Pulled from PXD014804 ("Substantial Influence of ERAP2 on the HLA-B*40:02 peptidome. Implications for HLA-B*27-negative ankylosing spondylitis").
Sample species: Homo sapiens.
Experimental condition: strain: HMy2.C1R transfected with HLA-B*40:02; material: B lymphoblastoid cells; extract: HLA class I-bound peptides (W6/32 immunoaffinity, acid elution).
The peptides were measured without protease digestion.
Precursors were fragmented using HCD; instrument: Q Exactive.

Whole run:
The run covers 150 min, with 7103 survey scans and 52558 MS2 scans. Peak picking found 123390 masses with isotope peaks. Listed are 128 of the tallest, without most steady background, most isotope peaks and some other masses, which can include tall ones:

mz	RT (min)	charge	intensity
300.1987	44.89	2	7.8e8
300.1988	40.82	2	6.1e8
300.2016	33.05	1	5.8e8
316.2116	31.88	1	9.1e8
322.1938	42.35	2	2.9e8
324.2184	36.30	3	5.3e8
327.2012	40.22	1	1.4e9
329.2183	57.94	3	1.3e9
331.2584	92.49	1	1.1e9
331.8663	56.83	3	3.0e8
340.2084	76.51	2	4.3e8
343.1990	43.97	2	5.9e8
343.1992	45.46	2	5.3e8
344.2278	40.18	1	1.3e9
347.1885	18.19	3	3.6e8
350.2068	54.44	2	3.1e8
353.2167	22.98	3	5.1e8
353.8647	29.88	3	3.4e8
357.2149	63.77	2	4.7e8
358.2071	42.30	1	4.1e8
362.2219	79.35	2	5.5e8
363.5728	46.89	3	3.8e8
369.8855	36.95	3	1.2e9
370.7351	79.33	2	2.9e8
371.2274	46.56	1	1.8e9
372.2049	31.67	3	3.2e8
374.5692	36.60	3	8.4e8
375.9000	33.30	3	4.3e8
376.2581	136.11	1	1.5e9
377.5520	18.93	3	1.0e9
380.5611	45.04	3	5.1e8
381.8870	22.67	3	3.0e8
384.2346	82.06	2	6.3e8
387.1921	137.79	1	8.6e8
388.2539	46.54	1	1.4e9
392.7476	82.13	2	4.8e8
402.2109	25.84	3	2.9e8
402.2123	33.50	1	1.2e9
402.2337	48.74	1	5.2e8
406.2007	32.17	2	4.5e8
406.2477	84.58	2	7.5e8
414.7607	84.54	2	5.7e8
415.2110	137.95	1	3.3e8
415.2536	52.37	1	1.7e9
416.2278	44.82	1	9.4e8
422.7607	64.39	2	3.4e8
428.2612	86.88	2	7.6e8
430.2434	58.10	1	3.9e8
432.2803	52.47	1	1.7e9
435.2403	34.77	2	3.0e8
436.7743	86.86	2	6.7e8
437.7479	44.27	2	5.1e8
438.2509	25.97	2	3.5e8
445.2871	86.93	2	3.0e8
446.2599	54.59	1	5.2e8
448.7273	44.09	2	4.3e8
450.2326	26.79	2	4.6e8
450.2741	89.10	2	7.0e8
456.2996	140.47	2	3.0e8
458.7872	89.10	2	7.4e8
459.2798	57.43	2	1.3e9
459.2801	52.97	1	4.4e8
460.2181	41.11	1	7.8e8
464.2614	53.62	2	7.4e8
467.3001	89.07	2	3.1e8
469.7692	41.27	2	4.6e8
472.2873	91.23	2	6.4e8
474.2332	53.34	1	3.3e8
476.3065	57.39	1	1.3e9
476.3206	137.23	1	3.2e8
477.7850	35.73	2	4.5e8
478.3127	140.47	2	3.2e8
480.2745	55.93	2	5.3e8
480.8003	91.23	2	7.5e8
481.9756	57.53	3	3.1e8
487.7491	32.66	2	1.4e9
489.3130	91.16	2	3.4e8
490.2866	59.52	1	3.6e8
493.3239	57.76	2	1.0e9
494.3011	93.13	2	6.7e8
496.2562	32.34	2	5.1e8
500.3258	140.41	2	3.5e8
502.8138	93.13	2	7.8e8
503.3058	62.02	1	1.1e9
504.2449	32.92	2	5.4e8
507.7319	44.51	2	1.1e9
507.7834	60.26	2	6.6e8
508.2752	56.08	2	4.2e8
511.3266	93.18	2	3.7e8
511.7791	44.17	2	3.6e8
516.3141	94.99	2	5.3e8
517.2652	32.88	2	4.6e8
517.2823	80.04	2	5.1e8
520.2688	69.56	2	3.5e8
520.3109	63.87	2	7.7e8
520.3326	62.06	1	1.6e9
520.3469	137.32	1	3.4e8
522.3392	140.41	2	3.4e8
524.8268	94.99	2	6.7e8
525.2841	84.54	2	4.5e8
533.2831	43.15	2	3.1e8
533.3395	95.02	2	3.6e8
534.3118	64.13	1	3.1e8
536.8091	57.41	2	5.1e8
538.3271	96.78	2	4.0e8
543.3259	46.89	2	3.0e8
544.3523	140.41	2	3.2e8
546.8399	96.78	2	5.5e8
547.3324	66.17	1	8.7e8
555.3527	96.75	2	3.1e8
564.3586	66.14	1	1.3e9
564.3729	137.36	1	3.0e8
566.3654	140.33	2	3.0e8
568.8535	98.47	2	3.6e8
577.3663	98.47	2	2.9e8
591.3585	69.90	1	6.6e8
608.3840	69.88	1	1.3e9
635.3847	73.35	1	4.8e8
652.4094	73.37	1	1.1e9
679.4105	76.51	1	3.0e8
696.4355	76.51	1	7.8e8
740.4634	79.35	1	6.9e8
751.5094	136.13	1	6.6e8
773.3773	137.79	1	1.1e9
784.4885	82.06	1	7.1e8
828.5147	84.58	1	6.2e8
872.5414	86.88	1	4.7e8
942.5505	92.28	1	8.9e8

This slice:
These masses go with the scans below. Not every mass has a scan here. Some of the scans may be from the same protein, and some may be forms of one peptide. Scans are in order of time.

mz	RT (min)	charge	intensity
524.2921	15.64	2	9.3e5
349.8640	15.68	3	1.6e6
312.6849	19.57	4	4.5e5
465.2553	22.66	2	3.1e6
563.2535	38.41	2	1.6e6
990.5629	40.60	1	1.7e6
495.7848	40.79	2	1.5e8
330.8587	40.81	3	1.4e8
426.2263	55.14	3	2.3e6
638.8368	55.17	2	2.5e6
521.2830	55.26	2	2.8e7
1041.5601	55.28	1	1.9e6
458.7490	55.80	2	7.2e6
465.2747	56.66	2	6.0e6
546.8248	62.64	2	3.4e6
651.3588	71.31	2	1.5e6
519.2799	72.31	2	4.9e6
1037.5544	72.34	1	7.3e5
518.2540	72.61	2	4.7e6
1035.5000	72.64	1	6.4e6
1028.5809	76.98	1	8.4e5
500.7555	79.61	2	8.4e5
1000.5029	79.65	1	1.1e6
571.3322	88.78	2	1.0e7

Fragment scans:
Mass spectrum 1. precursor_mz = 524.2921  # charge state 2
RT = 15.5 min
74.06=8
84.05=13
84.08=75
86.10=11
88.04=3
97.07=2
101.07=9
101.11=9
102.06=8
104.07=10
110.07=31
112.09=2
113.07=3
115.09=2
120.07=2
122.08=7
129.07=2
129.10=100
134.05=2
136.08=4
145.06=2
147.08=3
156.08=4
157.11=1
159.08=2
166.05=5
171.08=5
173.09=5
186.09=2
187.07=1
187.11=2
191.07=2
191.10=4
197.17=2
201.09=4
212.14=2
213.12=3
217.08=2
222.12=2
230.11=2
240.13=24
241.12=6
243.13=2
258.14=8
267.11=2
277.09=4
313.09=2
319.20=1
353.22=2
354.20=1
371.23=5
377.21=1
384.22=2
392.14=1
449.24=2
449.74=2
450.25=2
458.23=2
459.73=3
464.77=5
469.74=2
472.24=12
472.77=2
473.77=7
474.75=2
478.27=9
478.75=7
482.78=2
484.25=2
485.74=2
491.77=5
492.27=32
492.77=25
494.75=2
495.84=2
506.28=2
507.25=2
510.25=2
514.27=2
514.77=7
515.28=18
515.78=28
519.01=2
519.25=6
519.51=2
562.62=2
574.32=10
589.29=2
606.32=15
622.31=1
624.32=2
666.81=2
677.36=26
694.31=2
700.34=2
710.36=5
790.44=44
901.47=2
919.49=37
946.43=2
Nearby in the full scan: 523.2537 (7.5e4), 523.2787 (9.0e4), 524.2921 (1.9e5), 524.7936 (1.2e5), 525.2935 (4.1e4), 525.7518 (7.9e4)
Ions assigned: 84.08 Imm-K-NH3, 790.44 y(7), 919.49 y(8), 515.78 parent-NH3 2+, 677.36 y(6), 240.13 b(2)-H2O, 606.32 y(5), 84.05 Imm-E-H2O, 86.10 Imm-L/I, 101.07 Imm-Q, 478.27 y(4), 101.11 a(1), 74.06 Imm-T, 258.14 b(2), 102.06 y(1)-H2O, 241.12 b(2)-NH3, 371.23 b(3), 464.77 b(8) 2+, 213.12 b(4)-NH3 2+, 901.47 y(8)-H2O, 353.22 b(3)-H2O, 120.07 y(1), 589.29 y(5)-NH3, 112.09 Imm-R-NH3, 354.20 b(3)-NH3, 377.21 y(3)
Plausible peptides:
1. KELAQTTRT: 99%
Source protein: T-complex protein 1 subunit theta (CCT8, P50990)

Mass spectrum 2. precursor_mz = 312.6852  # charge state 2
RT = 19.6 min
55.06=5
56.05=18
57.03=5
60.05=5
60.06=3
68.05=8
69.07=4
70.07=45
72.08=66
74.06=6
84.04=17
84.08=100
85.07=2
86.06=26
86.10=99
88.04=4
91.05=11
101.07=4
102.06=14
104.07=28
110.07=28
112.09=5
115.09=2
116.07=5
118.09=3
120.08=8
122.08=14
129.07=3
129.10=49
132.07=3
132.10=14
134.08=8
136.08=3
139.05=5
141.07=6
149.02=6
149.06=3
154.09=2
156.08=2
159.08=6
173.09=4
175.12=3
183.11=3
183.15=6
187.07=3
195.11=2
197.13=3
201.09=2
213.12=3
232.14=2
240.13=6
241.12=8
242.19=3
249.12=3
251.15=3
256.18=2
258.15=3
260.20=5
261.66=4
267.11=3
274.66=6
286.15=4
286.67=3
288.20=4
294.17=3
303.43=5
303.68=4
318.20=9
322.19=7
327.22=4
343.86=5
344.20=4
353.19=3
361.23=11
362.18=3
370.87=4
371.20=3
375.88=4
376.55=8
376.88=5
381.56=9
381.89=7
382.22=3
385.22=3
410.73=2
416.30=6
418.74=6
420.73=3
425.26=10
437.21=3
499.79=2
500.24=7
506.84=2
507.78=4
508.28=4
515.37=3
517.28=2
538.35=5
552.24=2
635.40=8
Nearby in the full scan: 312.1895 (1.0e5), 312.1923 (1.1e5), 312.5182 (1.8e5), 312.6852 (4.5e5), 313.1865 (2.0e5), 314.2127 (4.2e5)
Ions assigned: no ion series assigned
Plausible peptides: unassigned

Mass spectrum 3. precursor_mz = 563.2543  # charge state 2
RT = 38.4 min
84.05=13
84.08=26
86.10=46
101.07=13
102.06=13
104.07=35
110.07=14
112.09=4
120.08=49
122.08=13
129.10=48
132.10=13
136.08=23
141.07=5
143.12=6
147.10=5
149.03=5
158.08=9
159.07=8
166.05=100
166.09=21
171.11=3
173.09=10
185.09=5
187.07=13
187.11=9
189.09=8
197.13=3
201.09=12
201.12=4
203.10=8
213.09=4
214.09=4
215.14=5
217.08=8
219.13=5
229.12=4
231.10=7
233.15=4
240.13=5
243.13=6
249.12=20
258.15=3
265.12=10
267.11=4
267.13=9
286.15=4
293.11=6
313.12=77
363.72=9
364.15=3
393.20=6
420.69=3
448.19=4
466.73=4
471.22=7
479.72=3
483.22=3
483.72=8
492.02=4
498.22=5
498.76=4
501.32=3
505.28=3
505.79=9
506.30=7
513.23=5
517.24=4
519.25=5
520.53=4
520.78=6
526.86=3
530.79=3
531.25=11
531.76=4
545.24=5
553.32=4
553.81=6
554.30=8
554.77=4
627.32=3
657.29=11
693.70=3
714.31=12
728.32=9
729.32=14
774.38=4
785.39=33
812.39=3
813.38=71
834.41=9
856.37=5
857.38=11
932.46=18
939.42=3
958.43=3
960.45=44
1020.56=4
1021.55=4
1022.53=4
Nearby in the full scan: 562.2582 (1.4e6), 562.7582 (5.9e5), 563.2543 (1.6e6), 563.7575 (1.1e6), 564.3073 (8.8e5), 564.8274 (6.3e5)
Ions assigned: 166.05 y(1), 313.12 y(2), 813.38 b(8), 120.08 Imm-F, 960.45 b(9), 785.39 a(8), 249.12 y(2)-CH4SO, 932.46 a(9), 84.05 Imm-E-H2O, 102.06 Imm-E, 101.07 Imm-Q, 187.07 b(2), 714.31 b(7), 531.25 parent-CH4SO 2+, 657.29 b(6), 159.07 a(2), 112.09 Imm-R-NH3
Plausible peptides:
1. GEQRGEGVFM(+15.99): 99%
Source protein: Dynein light chain Tctex-type protein 2B (DYNLT2B, Q8WW35)

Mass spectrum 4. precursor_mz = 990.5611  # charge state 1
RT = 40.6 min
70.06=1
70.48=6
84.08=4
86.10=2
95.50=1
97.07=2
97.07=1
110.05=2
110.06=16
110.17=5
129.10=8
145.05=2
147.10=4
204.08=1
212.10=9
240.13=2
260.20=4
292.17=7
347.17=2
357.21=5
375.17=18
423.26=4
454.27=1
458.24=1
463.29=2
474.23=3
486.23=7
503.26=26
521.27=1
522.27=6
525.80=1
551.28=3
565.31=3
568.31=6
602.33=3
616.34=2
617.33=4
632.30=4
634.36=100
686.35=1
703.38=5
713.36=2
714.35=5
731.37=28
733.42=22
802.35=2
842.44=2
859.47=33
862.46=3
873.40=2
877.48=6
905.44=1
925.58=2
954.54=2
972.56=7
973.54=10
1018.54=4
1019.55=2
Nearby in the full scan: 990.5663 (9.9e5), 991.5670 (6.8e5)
Ions assigned: 634.36 y(5), 859.47 b(7), 731.37 b(6), 503.26 internal PNYK, 733.42 y(6), 375.17 internal PNY, 973.54 parent-NH3, 212.10 internal PN, 972.56 parent-H2O, 292.17 internal YK, 568.31 b(5), 357.21 b(3), 703.38 a(6), 714.35 b(6)-NH3, 423.26 y(3), 84.08 Imm-K-NH3, 260.20 y(2), 617.33 y(5)-NH3, 862.46 y(7), 551.28 b(5)-NH3, 474.23 internal VPNY, 713.36 b(6)-H2O, 86.10 Imm-L/I, 842.44 b(7)-NH3, 70.06 Imm-P, 454.27 b(4)
Plausible peptides:
1. KEVPNYKL: 99%
Source protein: Small ribosomal subunit protein eS25 (RPS25, P62851)

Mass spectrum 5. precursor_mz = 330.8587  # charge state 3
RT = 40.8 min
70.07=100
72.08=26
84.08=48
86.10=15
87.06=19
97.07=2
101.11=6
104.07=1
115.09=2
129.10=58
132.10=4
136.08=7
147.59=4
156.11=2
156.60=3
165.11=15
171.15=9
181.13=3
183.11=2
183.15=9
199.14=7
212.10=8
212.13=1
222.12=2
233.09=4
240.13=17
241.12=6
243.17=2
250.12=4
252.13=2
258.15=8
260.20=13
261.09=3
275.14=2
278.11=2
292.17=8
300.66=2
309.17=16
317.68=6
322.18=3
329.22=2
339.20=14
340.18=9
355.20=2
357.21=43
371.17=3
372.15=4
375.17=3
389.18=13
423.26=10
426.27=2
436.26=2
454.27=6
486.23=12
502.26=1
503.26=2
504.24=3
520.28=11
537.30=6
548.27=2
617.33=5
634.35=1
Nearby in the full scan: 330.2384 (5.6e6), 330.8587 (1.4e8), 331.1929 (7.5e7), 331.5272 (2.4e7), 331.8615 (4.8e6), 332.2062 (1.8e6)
Same neutral mass as scan 4, in a different charge state and at about the same time. Recurring here: scan 4's b(3), b(4), y(2), y(3) and y(5).
Ions assigned: 70.07 Imm-P, 84.08 Imm-K-NH3, 357.21 b(3), 72.08 Imm-V, 87.06 Imm-N, 240.13 b(2)-H2O, 309.17 y(5)-NH3 2+, 86.10 Imm-L/I, 339.20 b(3)-H2O, 260.20 y(2), 520.28 y(4)-NH3, 423.26 y(3), 340.18 b(3)-NH3, 212.10 internal PN, 292.17 internal YK, 258.15 b(2), 136.08 Imm-Y, 454.27 b(4), 101.11 a(1), 317.68 y(5) 2+, 537.30 y(4), 241.12 b(2)-NH3, 617.33 y(5)-NH3, 132.10 y(1), 250.12 internal NY-CO, 375.17 internal PNY, 436.26 b(4)-H2O, 329.22 a(3), 243.17 y(2)-NH3, 278.11 internal NY, 426.27 a(4), 634.35 y(5), 212.13 y(3) 2+
Plausible peptides:
1. KEVPNYKL: 99%
Source protein: Small ribosomal subunit protein eS25 (RPS25, P62851)

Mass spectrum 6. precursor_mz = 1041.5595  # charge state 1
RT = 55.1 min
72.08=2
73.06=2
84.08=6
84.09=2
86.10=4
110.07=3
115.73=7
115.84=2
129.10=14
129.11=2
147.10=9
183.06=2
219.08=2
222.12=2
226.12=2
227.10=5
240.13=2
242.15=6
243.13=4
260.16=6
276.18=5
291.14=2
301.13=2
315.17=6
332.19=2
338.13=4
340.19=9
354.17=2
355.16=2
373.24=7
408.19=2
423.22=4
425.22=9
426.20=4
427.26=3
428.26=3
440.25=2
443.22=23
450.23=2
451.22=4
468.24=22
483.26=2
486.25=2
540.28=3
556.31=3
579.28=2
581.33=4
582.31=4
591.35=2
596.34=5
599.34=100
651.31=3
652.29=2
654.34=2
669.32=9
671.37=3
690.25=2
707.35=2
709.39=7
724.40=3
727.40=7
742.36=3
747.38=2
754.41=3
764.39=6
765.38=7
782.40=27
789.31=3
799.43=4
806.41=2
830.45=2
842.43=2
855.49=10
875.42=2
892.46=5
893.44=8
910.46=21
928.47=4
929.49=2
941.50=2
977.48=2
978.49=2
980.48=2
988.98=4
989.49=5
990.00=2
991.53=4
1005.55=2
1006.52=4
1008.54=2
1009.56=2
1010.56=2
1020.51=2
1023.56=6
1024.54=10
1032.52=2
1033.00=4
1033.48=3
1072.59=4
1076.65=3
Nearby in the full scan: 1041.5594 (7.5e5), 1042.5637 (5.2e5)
Ions assigned: 599.34 y(5), 782.40 b(7), 443.22 b(4), 468.24 internal QPEL, 910.46 b(8), 1024.54 parent-NH3, 855.49 y(7), 340.19 internal PEL, 425.22 b(4)-H2O, 669.32 b(6), 893.44 b(8)-NH3, 765.38 b(7)-NH3, 709.39 y(6)-H2O, 727.40 y(6), 373.24 y(3), 242.15 y(2)-H2O, 260.16 y(2), 764.39 b(7)-H2O, 84.08 Imm-K-NH3, 315.17 b(3), 892.46 b(8)-H2O, 227.10 internal PE, 243.13 internal EL, 582.31 y(5)-NH3, 581.33 y(5)-H2O, 426.20 b(4)-NH3, 86.10 Imm-L/I, 754.41 a(7), 540.28 b(5), 651.31 b(6)-H2O, 355.16 internal QPE, 483.26 internal EKQP, 652.29 b(6)-NH3
Plausible peptides:
1. GEKQPELQI: 99%
Source protein: Deoxynucleoside triphosphate triphosphohydrolase SAMHD1 (SAMHD1, Q9Y3Z3)

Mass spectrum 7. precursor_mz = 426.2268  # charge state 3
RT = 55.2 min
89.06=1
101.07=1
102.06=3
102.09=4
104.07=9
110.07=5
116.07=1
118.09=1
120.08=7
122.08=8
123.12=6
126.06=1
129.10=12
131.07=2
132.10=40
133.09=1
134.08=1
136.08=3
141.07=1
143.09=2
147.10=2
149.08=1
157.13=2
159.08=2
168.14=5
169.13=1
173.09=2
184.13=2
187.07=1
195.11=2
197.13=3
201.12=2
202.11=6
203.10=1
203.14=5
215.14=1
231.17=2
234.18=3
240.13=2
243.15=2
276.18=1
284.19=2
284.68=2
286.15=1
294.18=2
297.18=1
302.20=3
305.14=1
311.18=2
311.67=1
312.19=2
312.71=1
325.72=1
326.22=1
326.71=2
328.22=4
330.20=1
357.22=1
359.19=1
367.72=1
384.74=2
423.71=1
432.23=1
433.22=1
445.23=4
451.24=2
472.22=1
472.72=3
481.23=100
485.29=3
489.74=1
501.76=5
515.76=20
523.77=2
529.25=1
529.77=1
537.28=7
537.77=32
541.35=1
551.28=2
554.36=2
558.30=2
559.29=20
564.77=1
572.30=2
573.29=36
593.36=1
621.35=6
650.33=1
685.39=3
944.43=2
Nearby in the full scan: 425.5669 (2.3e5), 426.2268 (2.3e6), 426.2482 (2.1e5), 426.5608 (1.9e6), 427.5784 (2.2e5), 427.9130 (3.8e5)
Ions assigned: 481.23 b(7) 2+, 132.10 y(1), 573.29 b(9) 2+, 537.77 b(8) 2+, 120.08 Imm-F, 203.14 y(2), 472.72 b(7)-NH3 2+, 102.06 Imm-E, 944.43 b(7)-NH3, 286.15 b(2), 472.22 b(7)-H2O 2+, 564.77 b(9)-NH3 2+, 433.22 b(3), 101.07 Imm-Q, 529.25 b(8)-NH3 2+, 359.19 b(5) 2+, 423.71 b(6) 2+
Plausible peptides:
1. REFQREDIAL: 99%
Source protein: Neutrophil cytosol factor 4 (NCF4, Q15080)

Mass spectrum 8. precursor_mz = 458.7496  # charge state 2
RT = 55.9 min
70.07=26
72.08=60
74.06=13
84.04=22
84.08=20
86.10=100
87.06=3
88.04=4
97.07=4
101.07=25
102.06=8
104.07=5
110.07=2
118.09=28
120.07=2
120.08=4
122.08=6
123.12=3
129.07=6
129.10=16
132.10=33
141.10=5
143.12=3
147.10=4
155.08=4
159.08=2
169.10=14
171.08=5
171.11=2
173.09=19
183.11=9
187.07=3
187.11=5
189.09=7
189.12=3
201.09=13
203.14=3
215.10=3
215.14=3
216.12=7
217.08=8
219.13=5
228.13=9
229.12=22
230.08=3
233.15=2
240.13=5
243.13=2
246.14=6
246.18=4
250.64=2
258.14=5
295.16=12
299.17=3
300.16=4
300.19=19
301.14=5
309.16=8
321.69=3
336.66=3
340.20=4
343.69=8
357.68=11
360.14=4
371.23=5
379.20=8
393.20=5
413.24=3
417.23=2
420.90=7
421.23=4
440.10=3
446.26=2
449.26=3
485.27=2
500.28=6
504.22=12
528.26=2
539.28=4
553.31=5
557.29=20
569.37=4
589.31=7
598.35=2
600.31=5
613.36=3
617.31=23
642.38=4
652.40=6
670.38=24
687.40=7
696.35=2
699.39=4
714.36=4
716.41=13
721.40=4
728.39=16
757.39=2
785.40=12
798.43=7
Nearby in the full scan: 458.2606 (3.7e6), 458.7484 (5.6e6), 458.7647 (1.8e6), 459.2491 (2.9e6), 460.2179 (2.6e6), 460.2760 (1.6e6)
Ions assigned: 86.10 Imm-L/I, 132.10 y(1), 70.07 Imm-P, 617.31 b(5), 84.04 Imm-E-H2O, 300.19 y(3), 173.09 a(2), 201.09 b(2), 716.41 y(6), 504.22 b(4), 785.40 b(7), 357.68 b(6) 2+, 309.16 b(5) 2+, 102.06 Imm-E, 589.31 a(5), 393.20 b(7) 2+, 553.31 b(5)-CH4SO, 721.40 b(7)-CH4SO, 569.37 y(5), 699.39 y(6)-NH3, 714.36 b(6), 203.14 y(2), 696.35 b(6)-H2O, 417.23 internal M(+15.99)RI
Plausible peptides:
1. AEM(+15.99)RIPAL: 99%
Source protein: Neutrophil cytosol factor 4 (NCF4, Q15080)

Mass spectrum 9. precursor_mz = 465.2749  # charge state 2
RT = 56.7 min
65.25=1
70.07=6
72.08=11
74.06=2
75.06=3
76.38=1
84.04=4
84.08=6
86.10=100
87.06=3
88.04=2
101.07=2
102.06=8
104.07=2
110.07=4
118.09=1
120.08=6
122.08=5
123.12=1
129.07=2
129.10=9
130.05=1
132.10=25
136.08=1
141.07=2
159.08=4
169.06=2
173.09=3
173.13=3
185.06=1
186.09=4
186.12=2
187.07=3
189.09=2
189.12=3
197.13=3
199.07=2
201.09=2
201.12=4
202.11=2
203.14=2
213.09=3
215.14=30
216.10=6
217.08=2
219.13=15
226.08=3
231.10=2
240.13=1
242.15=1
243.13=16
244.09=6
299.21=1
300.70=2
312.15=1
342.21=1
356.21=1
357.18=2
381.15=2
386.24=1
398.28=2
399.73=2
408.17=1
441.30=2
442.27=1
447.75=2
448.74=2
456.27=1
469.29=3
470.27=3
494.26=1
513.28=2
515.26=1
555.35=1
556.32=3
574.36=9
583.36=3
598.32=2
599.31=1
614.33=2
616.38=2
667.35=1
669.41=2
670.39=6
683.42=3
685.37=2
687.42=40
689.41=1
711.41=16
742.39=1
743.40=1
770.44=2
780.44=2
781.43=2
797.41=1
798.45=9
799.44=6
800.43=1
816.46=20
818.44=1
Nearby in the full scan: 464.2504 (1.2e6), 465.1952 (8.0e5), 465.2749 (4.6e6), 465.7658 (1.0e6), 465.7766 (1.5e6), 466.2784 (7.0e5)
Ions assigned: 86.10 Imm-L/I, 687.42 y(6), 215.14 a(2), 132.10 y(1), 816.46 y(7), 243.13 b(2), 711.41 b(6), 219.13 y(2), 798.45 b(7), 102.06 Imm-E, 216.10 internal QS, 670.39 y(6)-NH3, 799.44 y(7)-NH3, 84.04 Imm-E-H2O, 201.12 y(2)-H2O, 469.29 internal ARLQ, 470.27 b(4), 583.36 b(5), 683.42 a(6), 173.09 internal EA-CO, 780.44 b(7)-H2O, 616.38 y(5), 201.09 internal EA, 399.73 b(7) 2+, 101.07 Imm-Q, 356.21 b(6) 2+, 242.15 internal LQ, 442.27 y(4)-H2O, 456.27 parent-H2O 2+
Plausible peptides:
1. LEARLQSL: 99%
Source protein: E3 ubiquitin-protein ligase synoviolin (SYVN1, Q86TM6)

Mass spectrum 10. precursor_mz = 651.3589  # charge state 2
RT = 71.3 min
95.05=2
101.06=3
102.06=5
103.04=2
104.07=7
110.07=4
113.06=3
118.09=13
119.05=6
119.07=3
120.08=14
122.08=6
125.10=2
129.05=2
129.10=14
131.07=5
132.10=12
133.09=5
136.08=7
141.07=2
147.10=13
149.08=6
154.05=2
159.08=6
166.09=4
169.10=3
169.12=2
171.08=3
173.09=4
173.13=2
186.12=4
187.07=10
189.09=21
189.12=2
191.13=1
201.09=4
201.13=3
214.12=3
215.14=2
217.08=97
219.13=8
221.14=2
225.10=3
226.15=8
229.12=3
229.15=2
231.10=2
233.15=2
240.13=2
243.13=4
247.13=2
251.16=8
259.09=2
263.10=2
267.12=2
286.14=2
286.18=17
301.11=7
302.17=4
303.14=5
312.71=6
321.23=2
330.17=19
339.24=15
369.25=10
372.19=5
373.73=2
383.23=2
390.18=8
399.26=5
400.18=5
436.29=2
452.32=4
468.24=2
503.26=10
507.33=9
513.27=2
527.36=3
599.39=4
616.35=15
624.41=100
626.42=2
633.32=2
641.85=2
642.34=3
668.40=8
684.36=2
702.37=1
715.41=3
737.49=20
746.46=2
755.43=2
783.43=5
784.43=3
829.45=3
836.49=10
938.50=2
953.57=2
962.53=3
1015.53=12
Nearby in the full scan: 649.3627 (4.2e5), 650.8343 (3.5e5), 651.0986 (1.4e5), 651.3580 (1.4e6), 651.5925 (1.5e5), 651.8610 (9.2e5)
Ions assigned: no ion series assigned
Plausible peptides: unknown

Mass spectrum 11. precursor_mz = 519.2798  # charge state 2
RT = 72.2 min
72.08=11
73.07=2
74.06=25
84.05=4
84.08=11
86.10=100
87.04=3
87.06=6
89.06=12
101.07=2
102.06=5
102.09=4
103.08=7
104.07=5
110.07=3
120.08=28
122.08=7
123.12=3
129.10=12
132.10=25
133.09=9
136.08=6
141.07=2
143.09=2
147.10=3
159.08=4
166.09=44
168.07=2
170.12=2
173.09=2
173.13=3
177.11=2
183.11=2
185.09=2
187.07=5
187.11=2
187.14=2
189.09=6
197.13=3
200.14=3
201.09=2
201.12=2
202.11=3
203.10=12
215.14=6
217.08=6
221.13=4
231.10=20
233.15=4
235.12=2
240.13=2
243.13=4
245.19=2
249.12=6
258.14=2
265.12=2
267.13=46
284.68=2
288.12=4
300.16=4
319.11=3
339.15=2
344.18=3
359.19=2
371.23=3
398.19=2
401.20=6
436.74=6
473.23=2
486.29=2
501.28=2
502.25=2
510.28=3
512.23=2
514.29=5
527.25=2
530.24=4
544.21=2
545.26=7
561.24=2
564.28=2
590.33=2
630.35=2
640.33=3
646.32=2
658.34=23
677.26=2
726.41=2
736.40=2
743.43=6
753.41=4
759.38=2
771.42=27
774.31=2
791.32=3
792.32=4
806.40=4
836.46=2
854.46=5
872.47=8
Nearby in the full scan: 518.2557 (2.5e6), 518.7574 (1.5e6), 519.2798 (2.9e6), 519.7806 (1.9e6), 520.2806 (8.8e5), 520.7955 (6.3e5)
Ions assigned: 86.10 Imm-L/I, 267.13 y(2), 166.09 y(1), 120.08 Imm-F, 771.42 b(7), 74.06 Imm-T, 658.34 b(6), 231.10 internal ET, 203.10 internal ET-CO, 84.08 Imm-K-NH3, 872.47 b(8), 545.26 b(5), 249.12 y(2)-H2O, 215.14 internal IT, 401.20 internal TGEL, 436.74 b(8) 2+, 743.43 a(7), 854.46 b(8)-H2O, 102.06 Imm-E, 187.07 internal GE, 288.12 internal ETG, 243.13 internal EL, 753.41 b(7)-H2O, 300.16 internal GEL, 159.08 internal TG, 84.05 Imm-E-H2O, 510.28 parent-H2O 2+, 640.33 b(6)-H2O, 197.13 internal IT-H2O, 258.14 b(2), 240.13 b(2)-H2O, 187.14 internal IT-CO, 359.19 b(3), 527.25 b(5)-H2O, 141.07 internal TG-H2O
Plausible peptides:
1. KETGELITF: 99%
Source protein: Arginine-glutamic acid dipeptide repeats protein (RERE, Q9P2R6)

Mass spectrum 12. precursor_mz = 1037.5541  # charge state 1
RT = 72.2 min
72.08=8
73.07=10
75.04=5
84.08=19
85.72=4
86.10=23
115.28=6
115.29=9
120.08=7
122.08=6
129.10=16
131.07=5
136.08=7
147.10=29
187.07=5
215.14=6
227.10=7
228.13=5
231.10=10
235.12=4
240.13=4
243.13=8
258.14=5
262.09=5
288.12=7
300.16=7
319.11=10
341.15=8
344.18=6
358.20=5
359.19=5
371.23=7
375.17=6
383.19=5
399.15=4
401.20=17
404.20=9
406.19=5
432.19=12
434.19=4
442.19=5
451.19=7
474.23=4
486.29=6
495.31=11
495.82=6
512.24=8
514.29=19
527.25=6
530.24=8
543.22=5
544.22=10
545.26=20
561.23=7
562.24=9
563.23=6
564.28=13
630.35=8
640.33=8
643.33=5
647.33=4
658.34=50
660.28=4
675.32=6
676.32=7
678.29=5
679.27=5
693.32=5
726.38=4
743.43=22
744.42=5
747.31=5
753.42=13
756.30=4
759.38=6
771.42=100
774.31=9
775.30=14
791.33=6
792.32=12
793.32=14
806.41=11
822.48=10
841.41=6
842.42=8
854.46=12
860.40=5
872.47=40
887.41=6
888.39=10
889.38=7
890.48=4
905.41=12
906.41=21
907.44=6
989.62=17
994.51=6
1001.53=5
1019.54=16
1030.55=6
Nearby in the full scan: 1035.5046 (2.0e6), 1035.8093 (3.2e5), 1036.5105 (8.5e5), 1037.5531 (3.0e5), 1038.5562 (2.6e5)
The same neutral mass as scan 11, in a different charge state and at about the same time. The peaks in common include that scan's b(2), b(3), b(5), b(6), b(7) and b(8).
Ions assigned: 771.42 b(7), 658.34 b(6), 872.47 b(8), 86.10 Imm-L/I, 743.43 a(7), 545.26 b(5), 84.08 Imm-K-NH3, 401.20 internal TGEL, 1019.54 parent-H2O, 753.42 b(7)-H2O, 854.46 b(8)-H2O, 640.33 b(6)-H2O, 120.08 Imm-F, 300.16 internal GEL, 288.12 internal ETG, 527.25 b(5)-H2O, 258.14 b(2), 359.19 b(3)
Plausible peptides:
1. KETGELITF: 99%
Source protein: Arginine-glutamic acid dipeptide repeats protein (RERE, Q9P2R6)

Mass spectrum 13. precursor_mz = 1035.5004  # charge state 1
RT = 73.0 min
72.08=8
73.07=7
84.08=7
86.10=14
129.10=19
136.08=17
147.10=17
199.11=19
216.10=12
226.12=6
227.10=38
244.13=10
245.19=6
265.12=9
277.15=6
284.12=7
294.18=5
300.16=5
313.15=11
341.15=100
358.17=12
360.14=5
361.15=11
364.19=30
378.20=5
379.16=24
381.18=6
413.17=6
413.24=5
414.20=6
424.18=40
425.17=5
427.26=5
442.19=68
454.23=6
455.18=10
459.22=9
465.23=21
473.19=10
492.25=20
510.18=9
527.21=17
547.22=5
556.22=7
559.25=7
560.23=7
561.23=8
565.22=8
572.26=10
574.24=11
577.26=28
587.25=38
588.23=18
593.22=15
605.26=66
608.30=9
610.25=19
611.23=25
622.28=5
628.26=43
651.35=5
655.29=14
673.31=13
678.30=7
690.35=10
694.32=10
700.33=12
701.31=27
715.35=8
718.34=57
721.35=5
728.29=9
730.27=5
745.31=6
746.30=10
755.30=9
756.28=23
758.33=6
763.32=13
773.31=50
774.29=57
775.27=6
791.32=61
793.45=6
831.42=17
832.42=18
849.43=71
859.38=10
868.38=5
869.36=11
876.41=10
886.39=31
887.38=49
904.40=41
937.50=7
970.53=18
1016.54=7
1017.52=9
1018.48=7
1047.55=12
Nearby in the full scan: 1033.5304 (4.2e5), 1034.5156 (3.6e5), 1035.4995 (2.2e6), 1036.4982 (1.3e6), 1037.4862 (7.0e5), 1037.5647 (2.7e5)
Ions assigned: 341.15 internal PEN, 849.43 y(7), 442.19 internal PENT, 605.26 internal PENTY, 791.32 b(7), 718.34 internal PENTYI, 774.29 b(7)-NH3, 773.31 b(7)-H2O, 887.38 b(8)-NH3, 628.26 b(6), 904.40 b(8), 886.39 b(8)-H2O, 611.23 b(6)-NH3, 379.16 internal NTY, 492.25 internal NTYI, 610.25 b(6)-H2O, 832.42 y(7)-NH3, 527.21 b(5), 136.08 Imm-Y, 831.42 y(7)-H2O, 86.10 Imm-L/I, 763.32 a(7), 361.15 internal NTY-H2O, 876.41 a(8), 510.18 b(5)-NH3, 1018.48 parent-NH3, 284.12 b(3), 245.19 y(2), 413.17 b(4), 378.20 internal TYI
Plausible peptides:
1. GEPENTYIL: 99%
Source protein: Dynein light chain Tctex-type protein 2B (DYNLT2B, Q8WW35)

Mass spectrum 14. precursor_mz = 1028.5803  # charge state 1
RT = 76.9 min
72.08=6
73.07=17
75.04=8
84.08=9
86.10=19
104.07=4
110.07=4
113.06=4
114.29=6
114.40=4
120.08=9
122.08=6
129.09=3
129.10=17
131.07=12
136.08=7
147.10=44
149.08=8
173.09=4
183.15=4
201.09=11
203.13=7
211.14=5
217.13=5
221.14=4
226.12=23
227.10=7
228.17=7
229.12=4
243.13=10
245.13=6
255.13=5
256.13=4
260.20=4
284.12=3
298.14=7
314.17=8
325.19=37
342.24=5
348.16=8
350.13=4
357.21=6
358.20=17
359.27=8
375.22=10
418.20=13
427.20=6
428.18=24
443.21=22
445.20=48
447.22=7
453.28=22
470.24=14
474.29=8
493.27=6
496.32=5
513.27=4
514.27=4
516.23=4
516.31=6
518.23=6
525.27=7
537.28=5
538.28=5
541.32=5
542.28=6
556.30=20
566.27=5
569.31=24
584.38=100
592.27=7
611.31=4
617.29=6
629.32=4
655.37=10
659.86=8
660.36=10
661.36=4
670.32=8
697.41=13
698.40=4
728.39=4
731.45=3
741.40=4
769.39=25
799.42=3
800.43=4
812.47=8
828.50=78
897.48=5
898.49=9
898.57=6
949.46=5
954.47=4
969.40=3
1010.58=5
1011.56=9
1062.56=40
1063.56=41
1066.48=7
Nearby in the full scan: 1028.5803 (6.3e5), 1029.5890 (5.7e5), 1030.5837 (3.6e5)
Ions assigned: 584.38 y(5), 828.50 y(7), 445.20 b(4), 325.19 internal PQV, 769.39 b(7), 569.31 internal PFPQV, 453.28 internal PQVK, 86.10 Imm-L/I, 470.24 internal PFPQ, 697.41 internal PFPQVK, 201.09 b(2), 120.08 Imm-F, 84.08 Imm-K-NH3, 359.27 y(3), 670.32 b(6), 298.14 b(3), 72.08 Imm-V, 427.20 b(4)-H2O, 897.48 b(8), 741.40 a(7), 173.09 a(2), 260.20 y(2), 731.45 y(6)
Plausible peptides:
1. AEPFPQVKL: 99%
Source protein: Serine/threonine-protein kinase D3 (PRKD3, O94806)

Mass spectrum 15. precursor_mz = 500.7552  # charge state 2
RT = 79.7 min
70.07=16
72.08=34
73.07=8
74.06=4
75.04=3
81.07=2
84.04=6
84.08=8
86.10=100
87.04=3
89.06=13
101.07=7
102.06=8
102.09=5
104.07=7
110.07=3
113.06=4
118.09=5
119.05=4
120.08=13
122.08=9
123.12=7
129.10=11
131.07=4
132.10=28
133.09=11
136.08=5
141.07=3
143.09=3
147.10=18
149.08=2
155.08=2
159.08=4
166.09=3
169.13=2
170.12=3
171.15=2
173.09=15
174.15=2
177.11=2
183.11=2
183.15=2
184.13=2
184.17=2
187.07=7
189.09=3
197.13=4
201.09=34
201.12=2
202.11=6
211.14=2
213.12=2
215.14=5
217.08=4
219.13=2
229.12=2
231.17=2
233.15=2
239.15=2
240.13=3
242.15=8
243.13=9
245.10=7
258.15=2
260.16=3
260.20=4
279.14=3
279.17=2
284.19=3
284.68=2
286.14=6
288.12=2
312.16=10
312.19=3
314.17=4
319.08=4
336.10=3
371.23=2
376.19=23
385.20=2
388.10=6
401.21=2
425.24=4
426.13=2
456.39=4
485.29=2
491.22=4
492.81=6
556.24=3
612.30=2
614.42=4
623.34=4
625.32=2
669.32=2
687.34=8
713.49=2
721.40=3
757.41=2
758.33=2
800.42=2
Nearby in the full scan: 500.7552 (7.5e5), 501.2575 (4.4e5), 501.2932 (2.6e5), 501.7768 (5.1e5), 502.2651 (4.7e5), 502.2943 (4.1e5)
Ions assigned: 86.10 Imm-L/I, 72.08 Imm-V, 201.09 b(2), 132.10 y(1), 376.19 y(3), 70.07 Imm-P, 173.09 a(2), 312.16 internal PVD, 243.13 internal EL, 687.34 y(6), 102.06 Imm-E, 245.10 internal PM(+15.99), 84.04 Imm-E-H2O, 215.14 y(2)-CH4SO, 314.17 b(3), 491.22 y(4), 623.34 y(6)-CH4SO, 197.13 internal PV, 425.24 internal LPVD, 279.14 y(2), 556.24 internal PVDPM(+15.99), 312.19 y(3)-CH4SO, 669.32 y(6)-H2O, 625.32 b(6), 169.13 internal PV-CO, 800.42 y(7), 211.14 internal LP, 183.15 internal LP-CO
Plausible peptides:
1. AELPVDPM(+15.99)L: 99%
Source protein: Pre-mRNA-splicing factor ATP-dependent RNA helicase DHX16 (DHX16, O60231)

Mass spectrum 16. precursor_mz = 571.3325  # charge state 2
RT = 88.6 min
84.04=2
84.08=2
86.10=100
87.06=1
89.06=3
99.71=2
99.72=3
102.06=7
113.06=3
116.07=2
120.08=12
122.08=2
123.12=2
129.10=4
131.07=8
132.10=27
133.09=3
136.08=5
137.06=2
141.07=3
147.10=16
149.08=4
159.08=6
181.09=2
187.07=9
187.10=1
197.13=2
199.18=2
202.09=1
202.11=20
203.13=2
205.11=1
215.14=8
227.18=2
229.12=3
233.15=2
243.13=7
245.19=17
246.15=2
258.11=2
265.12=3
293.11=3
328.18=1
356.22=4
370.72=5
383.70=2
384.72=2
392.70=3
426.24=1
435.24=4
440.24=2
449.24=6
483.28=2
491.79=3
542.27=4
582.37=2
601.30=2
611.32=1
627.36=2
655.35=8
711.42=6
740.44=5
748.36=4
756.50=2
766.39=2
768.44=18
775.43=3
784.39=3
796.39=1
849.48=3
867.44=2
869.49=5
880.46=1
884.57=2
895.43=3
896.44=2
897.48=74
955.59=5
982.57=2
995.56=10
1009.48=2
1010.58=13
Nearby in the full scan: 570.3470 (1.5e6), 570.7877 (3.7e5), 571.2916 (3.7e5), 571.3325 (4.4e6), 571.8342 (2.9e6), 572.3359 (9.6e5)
Ions assigned: 86.10 Imm-L/I, 897.48 b(8), 132.10 y(1), 768.44 b(7), 245.19 y(2), 187.07 b(2), 655.35 b(6), 215.14 internal IE-CO, 243.13 internal IE, 102.06 Imm-E, 449.24 b(8) 2+, 159.08 a(2), 869.49 a(8), 740.44 a(7), 955.59 y(8), 542.27 b(5), 356.22 y(3)-H2O, 84.04 Imm-E-H2O, 440.24 b(8)-H2O 2+, 227.18 y(2)-H2O, 384.72 b(7) 2+, 756.50 y(6), 884.57 y(7), 258.11 b(3), 627.36 a(6), 328.18 b(6) 2+, 880.46 b(8)-NH3
Plausible peptides:
1. GEAQRLIEIL: 99%
Source protein: Ribosome-binding protein 1 (RRBP1, Q9P2E9)

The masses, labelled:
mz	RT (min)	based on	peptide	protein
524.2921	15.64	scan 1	KELAQTTRT	CCT8
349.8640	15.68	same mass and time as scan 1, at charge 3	KELAQTTRT	CCT8
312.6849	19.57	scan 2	unknown	-
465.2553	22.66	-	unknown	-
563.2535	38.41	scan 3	GEQRGEGVFM(+15.99)	DYNLT2B
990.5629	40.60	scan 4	KEVPNYKL	RPS25
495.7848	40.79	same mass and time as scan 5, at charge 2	KEVPNYKL	RPS25
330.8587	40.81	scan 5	KEVPNYKL	RPS25
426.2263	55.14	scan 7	REFQREDIAL	NCF4
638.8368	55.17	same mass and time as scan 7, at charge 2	REFQREDIAL	NCF4
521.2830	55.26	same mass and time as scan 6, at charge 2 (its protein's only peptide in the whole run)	GEKQPELQI	SAMHD1 (rests on one peptide)
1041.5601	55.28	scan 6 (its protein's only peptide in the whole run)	GEKQPELQI	SAMHD1 (rests on one peptide)
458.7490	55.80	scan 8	AEM(+15.99)RIPAL	NCF4
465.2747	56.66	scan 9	LEARLQSL	SYVN1
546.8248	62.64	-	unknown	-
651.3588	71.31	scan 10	unknown	-
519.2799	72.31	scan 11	KETGELITF	RERE
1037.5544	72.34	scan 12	KETGELITF	RERE
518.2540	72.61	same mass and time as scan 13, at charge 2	GEPENTYIL	DYNLT2B
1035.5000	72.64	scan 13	GEPENTYIL	DYNLT2B
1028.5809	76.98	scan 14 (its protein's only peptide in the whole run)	AEPFPQVKL	PRKD3 (rests on one peptide)
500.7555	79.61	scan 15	AELPVDPM(+15.99)L	DHX16
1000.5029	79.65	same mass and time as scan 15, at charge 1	AELPVDPM(+15.99)L	DHX16
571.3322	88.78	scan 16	GEAQRLIEIL	RRBP1

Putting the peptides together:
- Scans 3 and 13: 2 peptides of Dynein light chain Tctex-type protein 2B (DYNLT2B, Q8WW35). These scans cover residues 23-31 and 98-107 of its 142 residues.
- Scans 7 and 8: 2 peptides of Neutrophil cytosol factor 4 (NCF4, Q15080). These scans cover residues 102-109 and 276-285 of its 339 residues.